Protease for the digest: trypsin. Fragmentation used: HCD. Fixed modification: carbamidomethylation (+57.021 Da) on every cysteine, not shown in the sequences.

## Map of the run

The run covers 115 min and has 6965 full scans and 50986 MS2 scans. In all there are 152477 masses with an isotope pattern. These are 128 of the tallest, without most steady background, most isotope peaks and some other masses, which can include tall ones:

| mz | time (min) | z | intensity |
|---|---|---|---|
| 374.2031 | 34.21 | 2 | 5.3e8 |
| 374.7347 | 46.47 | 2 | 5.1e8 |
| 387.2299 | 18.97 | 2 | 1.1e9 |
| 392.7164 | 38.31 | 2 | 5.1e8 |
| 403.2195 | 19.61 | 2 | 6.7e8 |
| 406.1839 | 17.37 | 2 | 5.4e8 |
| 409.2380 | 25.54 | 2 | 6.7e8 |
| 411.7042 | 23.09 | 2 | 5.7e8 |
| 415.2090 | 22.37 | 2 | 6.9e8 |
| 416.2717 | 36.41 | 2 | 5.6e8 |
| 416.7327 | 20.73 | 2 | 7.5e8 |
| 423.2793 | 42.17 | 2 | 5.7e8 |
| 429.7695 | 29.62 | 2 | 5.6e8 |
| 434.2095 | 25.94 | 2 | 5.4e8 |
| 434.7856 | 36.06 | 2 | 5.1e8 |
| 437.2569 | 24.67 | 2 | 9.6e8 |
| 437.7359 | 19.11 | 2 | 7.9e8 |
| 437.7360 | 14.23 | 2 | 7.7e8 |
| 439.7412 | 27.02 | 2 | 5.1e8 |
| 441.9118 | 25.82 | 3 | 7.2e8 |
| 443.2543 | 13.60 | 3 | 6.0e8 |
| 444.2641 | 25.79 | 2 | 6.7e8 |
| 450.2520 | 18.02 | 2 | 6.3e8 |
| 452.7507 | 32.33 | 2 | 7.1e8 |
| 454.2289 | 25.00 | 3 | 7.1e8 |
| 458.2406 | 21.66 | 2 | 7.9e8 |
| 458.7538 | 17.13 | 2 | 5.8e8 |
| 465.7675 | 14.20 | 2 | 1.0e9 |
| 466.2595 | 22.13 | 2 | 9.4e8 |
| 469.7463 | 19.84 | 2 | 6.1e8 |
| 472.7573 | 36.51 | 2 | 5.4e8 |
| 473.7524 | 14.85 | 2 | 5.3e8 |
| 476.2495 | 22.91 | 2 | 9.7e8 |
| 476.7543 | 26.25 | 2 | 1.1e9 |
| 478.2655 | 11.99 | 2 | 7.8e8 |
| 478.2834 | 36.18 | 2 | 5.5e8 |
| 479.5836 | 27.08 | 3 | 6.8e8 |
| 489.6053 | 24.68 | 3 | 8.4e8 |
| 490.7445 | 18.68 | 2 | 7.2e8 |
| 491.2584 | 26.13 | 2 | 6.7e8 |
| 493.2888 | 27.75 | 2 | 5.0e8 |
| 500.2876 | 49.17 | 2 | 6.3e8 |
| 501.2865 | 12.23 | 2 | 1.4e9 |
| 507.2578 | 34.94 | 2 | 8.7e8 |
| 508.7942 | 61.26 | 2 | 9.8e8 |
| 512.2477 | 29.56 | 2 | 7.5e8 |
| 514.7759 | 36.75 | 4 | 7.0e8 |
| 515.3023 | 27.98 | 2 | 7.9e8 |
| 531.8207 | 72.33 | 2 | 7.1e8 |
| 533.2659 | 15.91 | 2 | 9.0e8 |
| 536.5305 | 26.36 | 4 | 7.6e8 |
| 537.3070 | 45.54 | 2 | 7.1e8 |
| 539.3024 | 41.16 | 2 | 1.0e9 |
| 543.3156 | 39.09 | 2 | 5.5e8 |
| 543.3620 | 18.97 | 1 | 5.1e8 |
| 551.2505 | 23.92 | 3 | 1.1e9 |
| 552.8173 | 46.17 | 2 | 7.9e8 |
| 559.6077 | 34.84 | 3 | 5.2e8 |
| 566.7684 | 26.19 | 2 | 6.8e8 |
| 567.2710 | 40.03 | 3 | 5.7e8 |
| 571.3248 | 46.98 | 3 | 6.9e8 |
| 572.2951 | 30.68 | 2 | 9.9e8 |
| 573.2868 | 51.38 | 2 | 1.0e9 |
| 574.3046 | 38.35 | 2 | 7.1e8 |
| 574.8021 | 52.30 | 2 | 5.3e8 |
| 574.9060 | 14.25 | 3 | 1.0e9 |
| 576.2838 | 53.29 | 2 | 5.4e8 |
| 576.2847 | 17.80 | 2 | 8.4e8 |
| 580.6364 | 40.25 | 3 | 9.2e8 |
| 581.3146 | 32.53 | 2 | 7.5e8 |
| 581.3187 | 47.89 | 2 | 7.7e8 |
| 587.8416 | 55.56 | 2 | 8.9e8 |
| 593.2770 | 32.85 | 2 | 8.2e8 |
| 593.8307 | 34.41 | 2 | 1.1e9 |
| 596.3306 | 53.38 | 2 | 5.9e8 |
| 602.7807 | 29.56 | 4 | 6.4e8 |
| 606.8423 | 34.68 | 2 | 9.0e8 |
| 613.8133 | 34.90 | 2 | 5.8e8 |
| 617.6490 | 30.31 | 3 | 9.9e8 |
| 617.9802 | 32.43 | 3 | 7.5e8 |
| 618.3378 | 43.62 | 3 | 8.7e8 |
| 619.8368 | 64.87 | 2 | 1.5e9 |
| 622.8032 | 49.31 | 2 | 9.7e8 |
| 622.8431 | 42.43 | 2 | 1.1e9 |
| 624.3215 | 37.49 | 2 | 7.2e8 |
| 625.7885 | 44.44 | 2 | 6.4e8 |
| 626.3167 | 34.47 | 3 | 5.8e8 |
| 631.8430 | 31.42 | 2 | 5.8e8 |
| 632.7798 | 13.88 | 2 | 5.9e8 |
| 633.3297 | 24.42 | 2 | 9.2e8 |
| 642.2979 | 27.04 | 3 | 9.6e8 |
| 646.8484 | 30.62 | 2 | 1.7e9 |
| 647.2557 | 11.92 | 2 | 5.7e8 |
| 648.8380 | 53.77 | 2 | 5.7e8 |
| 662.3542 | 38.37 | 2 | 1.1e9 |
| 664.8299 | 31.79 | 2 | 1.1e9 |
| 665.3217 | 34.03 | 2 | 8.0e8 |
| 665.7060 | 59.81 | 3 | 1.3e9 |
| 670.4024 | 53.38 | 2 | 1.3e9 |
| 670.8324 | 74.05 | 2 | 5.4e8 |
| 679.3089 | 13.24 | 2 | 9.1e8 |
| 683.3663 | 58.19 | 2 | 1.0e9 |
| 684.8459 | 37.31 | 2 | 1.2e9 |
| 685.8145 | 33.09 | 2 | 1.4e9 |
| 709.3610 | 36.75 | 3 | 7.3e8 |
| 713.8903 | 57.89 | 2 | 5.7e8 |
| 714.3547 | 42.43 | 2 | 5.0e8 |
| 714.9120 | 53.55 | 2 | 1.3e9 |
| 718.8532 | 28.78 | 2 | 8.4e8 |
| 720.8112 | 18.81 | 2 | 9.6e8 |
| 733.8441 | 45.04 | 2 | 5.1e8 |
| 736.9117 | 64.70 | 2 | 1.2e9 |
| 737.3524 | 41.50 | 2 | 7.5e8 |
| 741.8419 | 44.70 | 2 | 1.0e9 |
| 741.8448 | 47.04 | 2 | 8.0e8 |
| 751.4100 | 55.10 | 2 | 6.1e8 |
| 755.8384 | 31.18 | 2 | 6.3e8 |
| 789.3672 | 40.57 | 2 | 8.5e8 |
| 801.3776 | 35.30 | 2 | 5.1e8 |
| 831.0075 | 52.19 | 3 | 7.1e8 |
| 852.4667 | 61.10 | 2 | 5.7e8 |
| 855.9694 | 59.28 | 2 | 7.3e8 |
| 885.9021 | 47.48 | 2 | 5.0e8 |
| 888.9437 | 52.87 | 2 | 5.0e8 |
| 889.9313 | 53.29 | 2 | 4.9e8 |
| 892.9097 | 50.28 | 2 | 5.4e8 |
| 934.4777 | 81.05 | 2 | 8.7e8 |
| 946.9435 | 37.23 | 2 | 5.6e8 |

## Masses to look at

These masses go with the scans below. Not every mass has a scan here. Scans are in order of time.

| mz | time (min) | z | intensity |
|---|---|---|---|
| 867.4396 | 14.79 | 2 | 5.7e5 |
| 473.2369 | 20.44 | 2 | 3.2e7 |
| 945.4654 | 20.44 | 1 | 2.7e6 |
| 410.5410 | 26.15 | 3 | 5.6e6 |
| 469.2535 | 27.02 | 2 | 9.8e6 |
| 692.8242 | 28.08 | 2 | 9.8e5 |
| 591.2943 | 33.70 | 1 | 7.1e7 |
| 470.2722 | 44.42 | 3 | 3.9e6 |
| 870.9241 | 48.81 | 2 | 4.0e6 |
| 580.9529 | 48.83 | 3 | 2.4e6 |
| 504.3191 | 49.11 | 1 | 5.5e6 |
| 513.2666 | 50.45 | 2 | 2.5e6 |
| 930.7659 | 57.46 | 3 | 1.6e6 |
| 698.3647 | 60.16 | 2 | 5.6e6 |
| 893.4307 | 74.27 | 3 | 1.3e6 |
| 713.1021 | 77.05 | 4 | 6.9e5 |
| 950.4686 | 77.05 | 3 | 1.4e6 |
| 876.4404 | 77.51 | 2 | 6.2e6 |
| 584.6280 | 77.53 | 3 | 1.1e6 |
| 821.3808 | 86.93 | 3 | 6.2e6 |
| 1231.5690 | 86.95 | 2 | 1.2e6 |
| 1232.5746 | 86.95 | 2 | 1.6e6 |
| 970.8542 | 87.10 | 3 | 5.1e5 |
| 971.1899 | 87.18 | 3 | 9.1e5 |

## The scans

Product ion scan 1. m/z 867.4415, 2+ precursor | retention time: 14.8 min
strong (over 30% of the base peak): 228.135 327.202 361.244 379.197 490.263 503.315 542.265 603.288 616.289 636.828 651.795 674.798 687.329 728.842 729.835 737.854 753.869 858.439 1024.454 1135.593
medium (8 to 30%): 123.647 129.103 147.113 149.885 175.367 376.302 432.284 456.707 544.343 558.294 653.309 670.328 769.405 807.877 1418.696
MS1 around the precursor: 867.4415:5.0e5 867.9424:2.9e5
Top candidate: LNFSHGTHEAHAATIK
Estimated confidence: 99%
Alternatives: none close
Ions assigned: 129.103 (y1-H2O), 147.113 (y1), 228.135 (b2), 361.244 (y3), 432.284 (y4), 503.315 (y5), 616.289 (b11 2+), 636.828 (y12 2+), 651.795 (b12 2+), 687.329 (b13 2+), 728.842 (b14-H2O 2+), 737.854 (b14 2+), 753.869 (y14 2+), 858.439 (p-H2O 2+), 1135.593 (y11)

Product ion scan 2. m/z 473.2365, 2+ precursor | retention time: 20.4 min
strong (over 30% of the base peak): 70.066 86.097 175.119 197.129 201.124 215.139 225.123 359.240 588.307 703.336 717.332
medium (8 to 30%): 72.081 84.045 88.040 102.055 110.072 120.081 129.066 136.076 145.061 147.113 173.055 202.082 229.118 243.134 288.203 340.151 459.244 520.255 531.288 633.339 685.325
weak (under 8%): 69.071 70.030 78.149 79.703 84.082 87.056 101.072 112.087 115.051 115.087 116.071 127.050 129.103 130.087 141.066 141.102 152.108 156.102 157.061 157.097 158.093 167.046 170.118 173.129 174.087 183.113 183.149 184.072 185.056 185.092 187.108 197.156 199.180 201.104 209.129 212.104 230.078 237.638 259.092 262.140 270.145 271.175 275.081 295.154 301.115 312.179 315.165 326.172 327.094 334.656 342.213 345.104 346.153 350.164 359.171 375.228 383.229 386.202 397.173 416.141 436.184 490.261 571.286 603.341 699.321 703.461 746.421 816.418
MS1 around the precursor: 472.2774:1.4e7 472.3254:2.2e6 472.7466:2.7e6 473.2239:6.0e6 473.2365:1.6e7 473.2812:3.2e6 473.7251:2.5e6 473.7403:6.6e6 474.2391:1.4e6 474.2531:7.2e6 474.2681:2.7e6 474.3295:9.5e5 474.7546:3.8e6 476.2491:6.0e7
Top candidate: ELDGGDALR
Estimated confidence: 99%
Alternatives: none close
Ions assigned: 84.045 (Imm-E-H2O), 86.097 (Imm-L/I), 87.056 (int(GG-CO)), 88.040 (Imm-D), 102.055 (a1), 112.087 (Imm-R-NH3), 115.051 (int(GG)), 145.061 (int(DG-CO)), 158.093 (y1-NH3), 173.055 (int(DG)), 175.119 (y1), 201.124 (int(LD-CO)), 215.139 (a2), 225.123 (b2-H2O), 229.118 (int(LD)), 230.078 (int(DGG)), 237.638 (y4 2+), 243.134 (b2), 271.175 (y2-NH3), 288.203 (y2), 301.115 (int(GGDA)), 340.151 (b3-H2O), 342.213 (y3-NH3), 345.104 (int(DGGD)), 359.240 (y3), 397.173 (b4-H2O), 531.288 (y5), 571.286 (y6-NH3), 588.307 (y6), 685.325 (y7-H2O), 703.336 (y7), 816.418 (y8)

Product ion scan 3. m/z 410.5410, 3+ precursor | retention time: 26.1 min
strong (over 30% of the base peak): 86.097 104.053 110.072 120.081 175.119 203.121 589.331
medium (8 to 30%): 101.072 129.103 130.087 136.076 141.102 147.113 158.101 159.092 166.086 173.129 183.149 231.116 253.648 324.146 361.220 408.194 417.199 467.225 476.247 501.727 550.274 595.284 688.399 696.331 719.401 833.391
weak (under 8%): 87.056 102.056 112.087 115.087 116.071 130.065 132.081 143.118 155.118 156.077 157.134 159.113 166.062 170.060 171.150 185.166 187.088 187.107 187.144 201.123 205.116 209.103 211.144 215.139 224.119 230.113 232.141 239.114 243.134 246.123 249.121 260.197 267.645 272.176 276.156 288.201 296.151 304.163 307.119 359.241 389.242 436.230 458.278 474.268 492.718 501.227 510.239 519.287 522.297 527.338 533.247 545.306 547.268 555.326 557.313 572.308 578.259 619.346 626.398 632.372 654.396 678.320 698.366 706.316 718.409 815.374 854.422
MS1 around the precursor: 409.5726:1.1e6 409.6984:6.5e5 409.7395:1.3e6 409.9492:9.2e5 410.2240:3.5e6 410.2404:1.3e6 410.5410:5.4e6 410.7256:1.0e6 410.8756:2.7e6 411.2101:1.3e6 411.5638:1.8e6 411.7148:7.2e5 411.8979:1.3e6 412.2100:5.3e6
Top candidate: PLWHTQYER
Estimated confidence: 99%
Alternatives: none close
Ions assigned: 86.097 (Imm-L/I), 101.072 (Imm-Q), 102.056 (Imm-E), 110.072 (Imm-H), 112.087 (Imm-R-NH3), 136.076 (Imm-Y), 159.092 (Imm-W), 175.119 (y1), 183.149 (a2), 211.144 (b2), 267.645 (b4 2+), 304.163 (y2), 408.194 (y6-H2O 2+), 417.199 (y6 2+), 467.225 (y3), 501.727 (y7-NH3 2+), 510.239 (y7 2+), 578.259 (y4-NH3), 595.284 (y4), 678.320 (y5-H2O), 696.331 (y5), 815.374 (y6-H2O), 833.391 (y6)

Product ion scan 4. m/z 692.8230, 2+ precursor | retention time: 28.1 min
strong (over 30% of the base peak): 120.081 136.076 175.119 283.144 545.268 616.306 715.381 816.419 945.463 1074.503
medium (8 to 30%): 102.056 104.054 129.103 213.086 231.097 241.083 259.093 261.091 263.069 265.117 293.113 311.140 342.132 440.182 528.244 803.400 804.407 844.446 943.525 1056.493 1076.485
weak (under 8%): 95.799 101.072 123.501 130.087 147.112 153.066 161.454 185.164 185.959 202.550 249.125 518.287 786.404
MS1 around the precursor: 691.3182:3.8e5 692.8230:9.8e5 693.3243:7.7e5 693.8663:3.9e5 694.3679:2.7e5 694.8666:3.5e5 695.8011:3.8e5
Top candidate: FYEETVAPGTDR
Estimated confidence: 99%
Alternatives: none close
Ions assigned: 102.056 (Imm-E), 120.081 (Imm-F), 136.076 (Imm-Y), 175.119 (y1), 213.086 (int(ET-H2O)), 231.097 (int(ET)), 241.083 (int(EE-H2O)), 259.093 (int(EE)), 265.117 (int(YE-CO)), 283.144 (a2), 293.113 (int(YE)), 311.140 (b2), 440.182 (b3), 528.244 (y5-NH3), 545.268 (y5), 616.306 (y6), 816.419 (y8), 945.463 (y9), 1056.493 (y10-H2O), 1074.503 (y10)

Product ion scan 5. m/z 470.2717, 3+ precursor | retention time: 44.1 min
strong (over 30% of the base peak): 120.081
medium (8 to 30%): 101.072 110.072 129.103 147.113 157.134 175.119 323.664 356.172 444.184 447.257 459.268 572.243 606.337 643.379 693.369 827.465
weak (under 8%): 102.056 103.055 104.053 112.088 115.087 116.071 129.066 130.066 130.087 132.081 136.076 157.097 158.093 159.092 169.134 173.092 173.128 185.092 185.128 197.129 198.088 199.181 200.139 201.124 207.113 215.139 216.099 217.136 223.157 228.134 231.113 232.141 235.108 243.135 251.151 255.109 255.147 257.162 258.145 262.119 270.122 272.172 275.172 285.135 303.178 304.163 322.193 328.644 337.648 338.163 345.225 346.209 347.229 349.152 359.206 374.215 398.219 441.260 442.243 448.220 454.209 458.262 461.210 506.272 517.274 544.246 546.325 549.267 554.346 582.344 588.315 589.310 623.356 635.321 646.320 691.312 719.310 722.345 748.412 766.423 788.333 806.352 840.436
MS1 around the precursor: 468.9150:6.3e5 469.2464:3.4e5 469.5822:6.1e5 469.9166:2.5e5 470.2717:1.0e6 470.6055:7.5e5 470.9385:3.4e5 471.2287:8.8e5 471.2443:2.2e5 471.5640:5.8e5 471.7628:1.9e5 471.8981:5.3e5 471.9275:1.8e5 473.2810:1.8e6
Top candidate: IAFHLPSPVTAQK
Estimated confidence: 99%
Alternatives: none close
Ions assigned: 101.072 (Imm-Q), 110.072 (Imm-H), 120.081 (Imm-F), 129.103 (y1-H2O), 130.087 (y1-NH3), 147.113 (y1), 157.134 (a2), 185.128 (b2), 257.162 (y2-H2O), 258.145 (y2-NH3), 275.172 (y2), 322.193 (y6 2+), 346.209 (y3), 356.172 (int(AFH)), 398.219 (int(FHL)), 447.257 (y4), 546.325 (y5), 554.346 (a5), 582.344 (b5), 643.379 (y6), 748.412 (b7-H2O), 766.423 (b7), 827.465 (y8)

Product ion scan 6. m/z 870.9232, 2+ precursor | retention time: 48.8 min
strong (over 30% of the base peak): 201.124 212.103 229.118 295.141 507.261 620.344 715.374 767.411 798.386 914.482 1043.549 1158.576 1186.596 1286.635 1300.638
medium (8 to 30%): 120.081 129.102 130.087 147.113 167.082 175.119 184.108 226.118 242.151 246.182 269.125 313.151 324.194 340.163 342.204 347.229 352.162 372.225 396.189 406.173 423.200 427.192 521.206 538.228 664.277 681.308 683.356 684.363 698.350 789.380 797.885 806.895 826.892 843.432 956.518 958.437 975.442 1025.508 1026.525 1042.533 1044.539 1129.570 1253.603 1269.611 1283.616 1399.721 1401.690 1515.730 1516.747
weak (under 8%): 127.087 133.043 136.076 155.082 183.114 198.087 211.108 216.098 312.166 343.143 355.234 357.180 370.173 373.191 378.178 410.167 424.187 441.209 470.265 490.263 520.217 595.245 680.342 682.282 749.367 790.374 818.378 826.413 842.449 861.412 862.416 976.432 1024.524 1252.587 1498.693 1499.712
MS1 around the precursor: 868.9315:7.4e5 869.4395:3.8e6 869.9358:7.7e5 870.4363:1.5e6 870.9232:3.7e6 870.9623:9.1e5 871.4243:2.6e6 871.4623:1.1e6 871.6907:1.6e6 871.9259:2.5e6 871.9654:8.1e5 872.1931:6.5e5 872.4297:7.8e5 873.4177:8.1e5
Top candidate: AGPNTNGSQFFLCTVK
Estimated confidence: 99%
Alternatives: none close
Ions assigned: 120.081 (Imm-F), 129.102 (y1-H2O), 130.087 (y1-NH3), 133.043 (Imm-C(cam)), 147.113 (y1), 226.118 (b3), 246.182 (y2), 269.125 (int(GPN)), 295.141 (int(PNT-H2O)), 312.166 (a4), 313.151 (int(PNT)), 340.163 (b4), 347.229 (y3), 370.173 (int(GPNT)), 423.200 (b5-H2O), 424.187 (b5-NH3), 427.192 (int(PNTN)), 441.209 (b5), 507.261 (y4), 538.228 (b6-NH3), 595.245 (b7-NH3), 620.344 (y5), 682.282 (b8-NH3), 749.367 (y13-H2O 2+), 767.411 (y6), 797.885 (y14-H2O 2+), 798.386 (y14-NH3 2+), 806.895 (y14 2+), 826.892 (y15-NH3 2+), 862.416 (p-NH3 2+), 914.482 (y7), 1024.524 (y8-H2O), 1025.508 (y8-NH3), 1042.533 (y8), 1129.570 (y9), 1186.596 (y10), 1283.616 (y11-NH3), 1300.638 (y11), 1401.690 (y12), 1498.693 (y13-NH3), 1515.730 (y13), 1516.747 (y13 M+1)

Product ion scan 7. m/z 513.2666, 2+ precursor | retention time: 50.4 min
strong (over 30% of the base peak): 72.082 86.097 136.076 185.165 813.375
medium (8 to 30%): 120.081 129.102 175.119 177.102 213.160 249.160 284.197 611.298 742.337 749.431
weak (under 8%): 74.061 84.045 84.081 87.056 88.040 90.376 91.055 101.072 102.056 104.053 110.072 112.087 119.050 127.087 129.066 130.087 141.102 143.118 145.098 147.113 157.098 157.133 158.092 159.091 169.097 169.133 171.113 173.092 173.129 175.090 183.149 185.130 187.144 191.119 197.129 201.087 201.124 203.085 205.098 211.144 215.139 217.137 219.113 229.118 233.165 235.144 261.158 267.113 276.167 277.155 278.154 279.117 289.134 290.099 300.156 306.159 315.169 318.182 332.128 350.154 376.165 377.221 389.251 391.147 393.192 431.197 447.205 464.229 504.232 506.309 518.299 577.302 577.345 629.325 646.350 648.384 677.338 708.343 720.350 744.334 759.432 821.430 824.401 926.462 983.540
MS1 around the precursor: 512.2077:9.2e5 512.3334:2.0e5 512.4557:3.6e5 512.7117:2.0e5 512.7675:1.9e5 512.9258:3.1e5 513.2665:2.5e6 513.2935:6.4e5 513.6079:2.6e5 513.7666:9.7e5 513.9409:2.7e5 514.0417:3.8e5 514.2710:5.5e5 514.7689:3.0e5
Top candidate: VLAMFASMR
Estimated confidence: 99%
Alternatives: none close
Ions assigned: 72.082 (Imm-V), 86.097 (Imm-L/I), 104.053 (Imm-M), 112.087 (Imm-R-NH3), 120.081 (Imm-F), 157.133 (int(LA-CO)), 158.092 (y1-NH3), 175.090 (int(AM-CO)), 175.119 (y1), 185.130 (int(LA)), 185.165 (a2), 191.119 (int(FA-CO)), 203.085 (int(AM)), 213.160 (b2), 219.113 (int(FA)), 279.117 (int(MF)), 284.197 (b3), 289.134 (y2-NH3), 306.159 (y2), 350.154 (int(AMF)), 376.165 (y3-NH3), 393.192 (y3), 447.205 (y4-NH3), 464.229 (y4), 611.298 (y5), 742.337 (y6), 813.375 (y7), 926.462 (y8)
Probably mixed in: GFIMAEVMK, charge 2, m/z 513.26; its peaks: 147.113 (y1), 205.098 (b2), 278.154 (y2), 318.182 (b3), 377.221 (y3), 577.302 (y5), 708.343 (y6), 821.430 (y7)

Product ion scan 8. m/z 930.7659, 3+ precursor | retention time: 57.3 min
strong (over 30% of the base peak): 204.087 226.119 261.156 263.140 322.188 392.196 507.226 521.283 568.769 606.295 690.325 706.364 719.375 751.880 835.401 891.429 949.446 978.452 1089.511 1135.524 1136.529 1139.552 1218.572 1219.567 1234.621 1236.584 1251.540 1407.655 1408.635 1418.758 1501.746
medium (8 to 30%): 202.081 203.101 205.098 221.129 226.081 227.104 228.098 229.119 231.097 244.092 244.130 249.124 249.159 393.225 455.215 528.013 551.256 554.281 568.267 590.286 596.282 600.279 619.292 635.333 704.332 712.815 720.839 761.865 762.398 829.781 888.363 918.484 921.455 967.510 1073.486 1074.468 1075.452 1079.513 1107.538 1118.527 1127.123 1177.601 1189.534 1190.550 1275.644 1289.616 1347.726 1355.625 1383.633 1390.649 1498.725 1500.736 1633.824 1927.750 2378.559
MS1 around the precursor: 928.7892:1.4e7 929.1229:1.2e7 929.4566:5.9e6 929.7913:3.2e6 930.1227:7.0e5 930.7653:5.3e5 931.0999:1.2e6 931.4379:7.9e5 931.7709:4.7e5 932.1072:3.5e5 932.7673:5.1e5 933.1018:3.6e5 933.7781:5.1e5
Top candidate: AIHAQNAENWTFGVDGTSGDLVDMNK
Estimated confidence: 99%
Alternatives: none close
Ions assigned: 205.098 (int(FG)), 221.129 (int(TF-CO)), 226.081 (int(EN-H2O)), 229.119 (int(DL)), 244.092 (int(EN)), 244.130 (y2-NH3), 249.124 (int(TF)), 261.156 (y2), 322.188 (b3), 392.196 (y3), 393.225 (b4), 507.226 (y4), 521.283 (b5), 568.267 (b10 2+), 568.769 (y11 2+), 606.295 (y5), 635.333 (b6), 704.332 (y14 2+), 706.364 (b7), 719.375 (y6), 720.839 (b13 2+), 761.865 (b14-NH3 2+), 835.401 (b8), 891.429 (y8), 921.455 (a9), 949.446 (b9), 978.452 (y9), 1079.513 (y10), 1107.538 (a10), 1118.527 (y11-H2O), 1135.524 (b10), 1136.529 (y11), 1190.550 (y22-H2O 2+), 1218.572 (b11-H2O), 1219.567 (b11-NH3), 1236.584 (b11), 1251.540 (y12), 1383.633 (b12), 1407.655 (y14)

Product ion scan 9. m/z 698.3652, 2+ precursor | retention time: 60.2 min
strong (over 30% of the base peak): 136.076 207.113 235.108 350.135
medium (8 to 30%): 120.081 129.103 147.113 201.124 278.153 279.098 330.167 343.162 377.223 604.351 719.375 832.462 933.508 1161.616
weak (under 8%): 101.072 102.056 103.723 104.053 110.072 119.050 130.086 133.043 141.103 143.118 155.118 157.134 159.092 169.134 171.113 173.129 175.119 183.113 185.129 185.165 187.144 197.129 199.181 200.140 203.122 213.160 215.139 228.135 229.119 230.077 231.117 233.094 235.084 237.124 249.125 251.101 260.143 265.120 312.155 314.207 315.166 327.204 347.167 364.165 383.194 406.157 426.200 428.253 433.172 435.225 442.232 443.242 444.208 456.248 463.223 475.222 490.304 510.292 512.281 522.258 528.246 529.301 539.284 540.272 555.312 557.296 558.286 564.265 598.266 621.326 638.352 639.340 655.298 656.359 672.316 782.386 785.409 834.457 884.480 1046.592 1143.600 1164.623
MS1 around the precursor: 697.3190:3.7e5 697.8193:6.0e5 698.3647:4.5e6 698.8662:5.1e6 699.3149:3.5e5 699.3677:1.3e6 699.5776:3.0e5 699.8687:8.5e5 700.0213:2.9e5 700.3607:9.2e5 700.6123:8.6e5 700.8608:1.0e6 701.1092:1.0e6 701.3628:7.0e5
Top candidate: AYDLTLDNIVMK
Estimated confidence: 99%
Alternatives: none close
Ions assigned: 104.053 (Imm-M), 129.103 (y1-H2O), 130.086 (y1-NH3), 136.076 (Imm-Y), 147.113 (y1), 185.165 (int(IV-CO)), 187.144 (int(LT-CO)), 197.129 (int(LT-H2O)), 200.140 (int(NI-CO)), 201.124 (int(DL-CO)), 203.122 (int(VM-CO)), 207.113 (a2), 213.160 (int(IV)), 215.139 (int(LT)), 228.135 (int(NI)), 229.119 (int(DL)), 230.077 (int(DN)), 231.117 (int(VM)), 235.108 (b2), 251.101 (int(YD-CO)), 260.143 (y2-H2O), 278.153 (y2), 279.098 (int(YD)), 312.155 (int(DLT-H2O)), 327.204 (int(NIV)), 330.167 (int(DLT)), 343.162 (int(LDN)), 350.135 (b3), 377.223 (y3), 435.225 (a4), 442.232 (int(DNIV)), 444.208 (int(TLDN)), 456.248 (int(LDNI)), 463.223 (b4), 490.304 (y4), 564.265 (b5), 604.351 (y5), 719.375 (y6), 832.462 (y7), 933.508 (y8), 1046.592 (y9), 1143.600 (y10-H2O), 1161.616 (y10)

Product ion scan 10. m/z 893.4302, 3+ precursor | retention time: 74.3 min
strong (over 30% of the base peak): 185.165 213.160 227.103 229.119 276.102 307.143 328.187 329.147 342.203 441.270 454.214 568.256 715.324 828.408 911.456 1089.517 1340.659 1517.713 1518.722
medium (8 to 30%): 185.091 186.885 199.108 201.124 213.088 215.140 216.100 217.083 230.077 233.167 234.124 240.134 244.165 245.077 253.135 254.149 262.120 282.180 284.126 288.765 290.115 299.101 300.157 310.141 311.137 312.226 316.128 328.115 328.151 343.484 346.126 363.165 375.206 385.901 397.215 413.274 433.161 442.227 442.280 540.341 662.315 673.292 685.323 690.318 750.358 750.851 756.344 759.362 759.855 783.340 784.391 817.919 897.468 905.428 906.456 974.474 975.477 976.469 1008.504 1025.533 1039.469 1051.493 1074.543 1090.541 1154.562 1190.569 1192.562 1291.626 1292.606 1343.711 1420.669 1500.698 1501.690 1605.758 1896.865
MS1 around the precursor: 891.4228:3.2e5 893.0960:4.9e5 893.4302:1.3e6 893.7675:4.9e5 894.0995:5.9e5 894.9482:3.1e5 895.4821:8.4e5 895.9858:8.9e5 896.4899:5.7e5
Top candidate: LVEVVSTDETSPETTNFLFNFCK isolated at M+1
Estimated confidence: 99%
Alternatives: none close
Ions assigned: 185.165 (a2), 213.160 (b2), 290.115 (y2-NH3), 307.143 (y2), 310.141 (int(PET-H2O)), 328.115 (int(TDE-H2O)), 328.151 (int(PET)), 328.187 (int(VEV)), 342.203 (b3), 346.126 (int(TDE)), 363.165 (int(TNF)), 375.206 (int(NFL)), 413.274 (a4), 441.270 (b4), 454.214 (y3), 540.341 (b5), 568.256 (y4), 715.324 (y5), 750.358 (y12-H2O 2+), 750.851 (y12-NH3 2+), 759.362 (y12 2+), 828.408 (y6), 975.477 (y7), 1089.517 (y8), 1190.569 (y9), 1291.626 (y10), 1420.669 (y11), 1500.698 (y12-NH3), 1501.690 (y12-NH3 M+1), 1517.713 (y12), 1518.722 (y12 M+1)

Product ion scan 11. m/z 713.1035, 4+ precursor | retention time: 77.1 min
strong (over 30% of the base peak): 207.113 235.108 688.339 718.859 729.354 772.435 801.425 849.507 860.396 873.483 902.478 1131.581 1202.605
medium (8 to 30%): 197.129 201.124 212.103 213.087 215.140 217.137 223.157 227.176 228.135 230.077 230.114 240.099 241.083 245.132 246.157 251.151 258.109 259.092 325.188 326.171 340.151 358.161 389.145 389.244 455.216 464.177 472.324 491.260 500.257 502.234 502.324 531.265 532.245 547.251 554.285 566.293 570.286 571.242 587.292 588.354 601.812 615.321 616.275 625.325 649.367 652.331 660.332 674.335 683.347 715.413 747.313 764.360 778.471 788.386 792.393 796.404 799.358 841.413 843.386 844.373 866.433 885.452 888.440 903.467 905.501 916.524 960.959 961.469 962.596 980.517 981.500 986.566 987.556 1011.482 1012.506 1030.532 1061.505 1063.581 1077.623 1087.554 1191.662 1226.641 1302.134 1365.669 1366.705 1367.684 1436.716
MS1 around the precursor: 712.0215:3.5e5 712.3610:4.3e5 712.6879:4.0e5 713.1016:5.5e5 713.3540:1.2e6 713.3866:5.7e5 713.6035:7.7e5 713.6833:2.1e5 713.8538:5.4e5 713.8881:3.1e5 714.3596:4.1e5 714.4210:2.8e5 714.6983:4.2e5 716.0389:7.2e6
Top candidate: IMEQLNMPVEEVAYATQTITSSTHR
Estimated confidence: 99%
Alternatives: none close
Ions assigned: 207.113 (y3 2+), 217.137 (a2), 230.114 (y6 3+), 245.132 (b2), 326.171 (int(PVE)), 340.151 (int(VEE-H2O)), 358.161 (int(VEE)), 455.216 (int(PVEE)), 500.257 (y4), 502.234 (b4), 554.285 (int(PVEEV)), 566.293 (y10 2+), 587.292 (y5), 601.812 (y11 2+), 615.321 (b5), 625.325 (int(PVEEVA)), 674.335 (y12-H2O 2+), 683.347 (y12 2+), 688.339 (y6), 718.859 (y13 2+), 729.354 (b6), 801.425 (y7), 843.386 (b7-NH3), 860.396 (b7), 885.452 (y8-NH3), 888.440 (y16-H2O 2+), 902.478 (y8), 1012.506 (y9-H2O), 1030.532 (y9), 1131.581 (y10), 1202.605 (y11), 1365.669 (y12), 1436.716 (y13)

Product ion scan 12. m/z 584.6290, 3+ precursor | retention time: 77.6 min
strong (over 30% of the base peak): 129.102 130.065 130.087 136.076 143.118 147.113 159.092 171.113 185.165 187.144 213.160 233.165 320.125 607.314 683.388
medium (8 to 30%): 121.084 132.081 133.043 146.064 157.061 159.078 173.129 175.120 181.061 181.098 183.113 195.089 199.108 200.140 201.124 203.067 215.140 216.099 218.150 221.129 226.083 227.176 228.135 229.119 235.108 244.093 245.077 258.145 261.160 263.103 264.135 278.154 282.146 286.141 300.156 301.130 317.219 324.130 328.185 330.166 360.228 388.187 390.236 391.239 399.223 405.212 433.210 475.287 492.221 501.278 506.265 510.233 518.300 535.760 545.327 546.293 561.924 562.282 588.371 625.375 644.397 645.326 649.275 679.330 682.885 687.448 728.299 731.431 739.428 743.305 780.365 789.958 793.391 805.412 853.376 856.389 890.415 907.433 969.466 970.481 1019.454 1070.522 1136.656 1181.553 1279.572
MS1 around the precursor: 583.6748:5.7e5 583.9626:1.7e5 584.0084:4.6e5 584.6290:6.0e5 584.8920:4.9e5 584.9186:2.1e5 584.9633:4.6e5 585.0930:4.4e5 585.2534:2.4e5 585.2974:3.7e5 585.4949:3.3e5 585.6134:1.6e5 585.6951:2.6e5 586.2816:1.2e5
Top candidate: LVFLNEENWTDLMK
Estimated confidence: 99%
Alternatives: none close
Ions assigned: 129.102 (y1-H2O), 130.087 (y1-NH3), 147.113 (y1), 159.092 (Imm-W), 185.165 (a2), 213.160 (b2), 278.154 (y2), 330.166 (int(TDL)), 360.228 (b3), 391.239 (y3), 506.265 (y4), 510.233 (y8-NH3 2+), 607.314 (y5), 793.391 (y6), 890.415 (y7-NH3), 907.433 (y7), 1019.454 (y8-NH3), 1279.572 (y10)

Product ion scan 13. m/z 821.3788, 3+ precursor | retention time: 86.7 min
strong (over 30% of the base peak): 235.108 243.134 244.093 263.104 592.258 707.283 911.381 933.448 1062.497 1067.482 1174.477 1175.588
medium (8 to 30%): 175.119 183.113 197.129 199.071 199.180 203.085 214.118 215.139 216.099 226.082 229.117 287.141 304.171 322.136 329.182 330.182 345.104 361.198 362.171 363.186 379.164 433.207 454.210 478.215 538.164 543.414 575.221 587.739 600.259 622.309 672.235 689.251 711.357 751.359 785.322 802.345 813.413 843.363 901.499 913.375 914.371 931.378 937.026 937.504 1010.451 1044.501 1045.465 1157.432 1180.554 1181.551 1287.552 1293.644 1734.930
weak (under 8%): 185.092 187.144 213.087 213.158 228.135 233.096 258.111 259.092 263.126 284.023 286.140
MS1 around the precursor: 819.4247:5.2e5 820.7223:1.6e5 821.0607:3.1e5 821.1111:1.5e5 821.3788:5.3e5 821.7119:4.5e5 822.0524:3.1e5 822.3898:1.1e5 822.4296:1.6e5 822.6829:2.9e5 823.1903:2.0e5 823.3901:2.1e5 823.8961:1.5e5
Top candidate: MAENENLENEILEILDNDSEK
Estimated confidence: 99%
Alternatives: none close
Ions assigned: 203.085 (b2), 215.139 (int(LE-CO)), 216.099 (int(EN-CO)), 226.082 (int(EN-H2O)), 228.135 (int(NL)), 229.117 (int(LD)), 243.134 (int(LE)), 244.093 (int(EN)), 345.104 (int(DND)), 363.186 (y3), 478.215 (y4), 575.221 (b5), 592.258 (y5), 672.235 (b6-NH3), 689.251 (b6), 707.283 (y6), 785.322 (b7-NH3), 802.345 (b7), 913.375 (b8-H2O), 914.371 (b8-NH3), 931.378 (b8), 933.448 (y8), 1044.501 (y9-H2O), 1045.465 (y9-NH3), 1062.497 (y9), 1157.432 (b10-NH3), 1174.477 (b10), 1175.588 (y10), 1287.552 (b11)

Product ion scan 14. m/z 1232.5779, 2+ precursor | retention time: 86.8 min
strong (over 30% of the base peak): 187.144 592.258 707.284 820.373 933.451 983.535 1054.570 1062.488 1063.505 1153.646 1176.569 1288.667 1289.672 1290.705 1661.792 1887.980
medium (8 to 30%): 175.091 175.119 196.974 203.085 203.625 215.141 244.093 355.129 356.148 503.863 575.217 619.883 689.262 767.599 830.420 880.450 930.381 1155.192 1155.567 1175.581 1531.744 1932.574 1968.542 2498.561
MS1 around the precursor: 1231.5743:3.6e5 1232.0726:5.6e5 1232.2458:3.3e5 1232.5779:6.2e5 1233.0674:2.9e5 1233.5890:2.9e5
Top candidate: MAENENLENEILEILDNDSEK isolated at M+2
Estimated confidence: 95%
Alternatives: none close
Ions assigned: 175.091 (a2), 203.085 (b2), 575.217 (b5), 592.258 (y5), 689.262 (b6), 707.284 (y6), 820.373 (y7), 933.451 (y8), 1062.488 (y9), 1175.581 (y10), 1288.667 (y11), 1289.672 (y11 M+1), 1531.744 (y13)

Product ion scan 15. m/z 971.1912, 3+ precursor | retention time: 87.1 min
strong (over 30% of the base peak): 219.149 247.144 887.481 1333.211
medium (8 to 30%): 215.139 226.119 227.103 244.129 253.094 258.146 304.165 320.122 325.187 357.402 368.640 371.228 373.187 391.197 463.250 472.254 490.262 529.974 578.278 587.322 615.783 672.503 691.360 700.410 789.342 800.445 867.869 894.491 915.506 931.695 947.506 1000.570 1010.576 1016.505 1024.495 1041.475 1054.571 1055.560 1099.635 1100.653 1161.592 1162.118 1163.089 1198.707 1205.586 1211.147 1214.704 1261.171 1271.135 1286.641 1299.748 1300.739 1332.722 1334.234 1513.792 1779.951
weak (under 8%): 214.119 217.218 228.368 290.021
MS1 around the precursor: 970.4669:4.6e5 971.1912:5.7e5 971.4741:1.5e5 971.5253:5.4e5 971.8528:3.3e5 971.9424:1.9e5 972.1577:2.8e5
Top candidate: FVGSVVDTLVDAGHDVTVVLPVIDSTQK isolated at M+1
Estimated confidence: 99%
Alternatives: none close
Ions assigned: 215.139 (int(TL)), 219.149 (a2), 226.119 (int(VGS-H2O)), 244.129 (int(VGS)), 247.144 (b2), 253.094 (int(HD)), 258.146 (y2-NH3), 304.165 (b3), 373.187 (b4-H2O), 391.197 (b4), 463.250 (y4), 472.254 (b5-H2O), 490.262 (b5), 578.278 (y5), 691.360 (y6), 887.481 (y8), 947.506 (y18 2+), 1000.570 (y9), 1099.635 (y10), 1198.707 (y11), 1211.147 (y23 2+), 1299.748 (y12)

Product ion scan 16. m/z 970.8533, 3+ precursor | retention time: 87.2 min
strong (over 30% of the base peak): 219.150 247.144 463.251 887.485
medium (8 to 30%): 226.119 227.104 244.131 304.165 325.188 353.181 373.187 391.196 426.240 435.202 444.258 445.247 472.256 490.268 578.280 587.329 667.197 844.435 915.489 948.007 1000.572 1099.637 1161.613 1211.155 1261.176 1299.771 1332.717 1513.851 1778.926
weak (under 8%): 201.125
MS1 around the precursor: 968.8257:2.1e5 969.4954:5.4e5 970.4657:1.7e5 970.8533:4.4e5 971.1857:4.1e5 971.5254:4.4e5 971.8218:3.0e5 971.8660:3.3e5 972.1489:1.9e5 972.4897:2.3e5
Top candidate: FVGSVVDTLVDAGHDVTVVLPVIDSTQK
Estimated confidence: 90%
Alternatives: none close
Ions assigned: 201.125 (int(VT)), 219.150 (a2), 226.119 (int(VGS-H2O)), 244.131 (int(VGS)), 247.144 (b2), 304.165 (b3), 373.187 (b4-H2O), 391.196 (b4), 445.247 (y4-H2O), 463.251 (y4), 472.256 (b5-H2O), 490.268 (b5), 578.280 (y5), 887.485 (y8), 1000.572 (y9), 1099.637 (y10), 1161.613 (y22 2+), 1211.155 (y23 2+), 1332.717 (y26 2+), 1513.851 (y14)

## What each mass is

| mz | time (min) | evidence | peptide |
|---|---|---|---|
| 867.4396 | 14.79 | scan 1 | LNFSHGTHEAHAATIK |
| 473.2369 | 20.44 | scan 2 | ELDGGDALR |
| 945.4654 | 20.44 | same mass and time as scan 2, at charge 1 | ELDGGDALR |
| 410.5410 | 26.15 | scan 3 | PLWHTQYER |
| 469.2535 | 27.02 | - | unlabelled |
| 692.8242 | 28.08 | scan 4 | FYEETVAPGTDR |
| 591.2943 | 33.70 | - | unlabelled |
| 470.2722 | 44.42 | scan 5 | IAFHLPSPVTAQK |
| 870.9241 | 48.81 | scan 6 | AGPNTNGSQFFLCTVK |
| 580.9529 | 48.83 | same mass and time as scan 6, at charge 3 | AGPNTNGSQFFLCTVK |
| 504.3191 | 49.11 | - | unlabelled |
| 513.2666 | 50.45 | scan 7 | VLAMFASMR |
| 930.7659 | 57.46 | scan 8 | AIHAQNAENWTFGVDGTSGDLVDMNK |
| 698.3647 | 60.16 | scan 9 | AYDLTLDNIVMK |
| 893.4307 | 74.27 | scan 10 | LVEVVSTDETSPETTNFLFNFCK isolated at M+1 |
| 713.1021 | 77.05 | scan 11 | IMEQLNMPVEEVAYATQTITSSTHR |
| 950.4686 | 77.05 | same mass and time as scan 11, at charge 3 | IMEQLNMPVEEVAYATQTITSSTHR |
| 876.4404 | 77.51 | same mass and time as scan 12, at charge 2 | LVFLNEENWTDLMK |
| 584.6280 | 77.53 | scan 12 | LVFLNEENWTDLMK |
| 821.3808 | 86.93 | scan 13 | MAENENLENEILEILDNDSEK |
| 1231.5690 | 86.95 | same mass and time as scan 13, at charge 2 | MAENENLENEILEILDNDSEK |
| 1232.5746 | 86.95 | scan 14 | MAENENLENEILEILDNDSEK isolated at M+2 |
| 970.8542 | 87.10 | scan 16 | FVGSVVDTLVDAGHDVTVVLPVIDSTQK |
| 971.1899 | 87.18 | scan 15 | FVGSVVDTLVDAGHDVTVVLPVIDSTQK isolated at M+1 |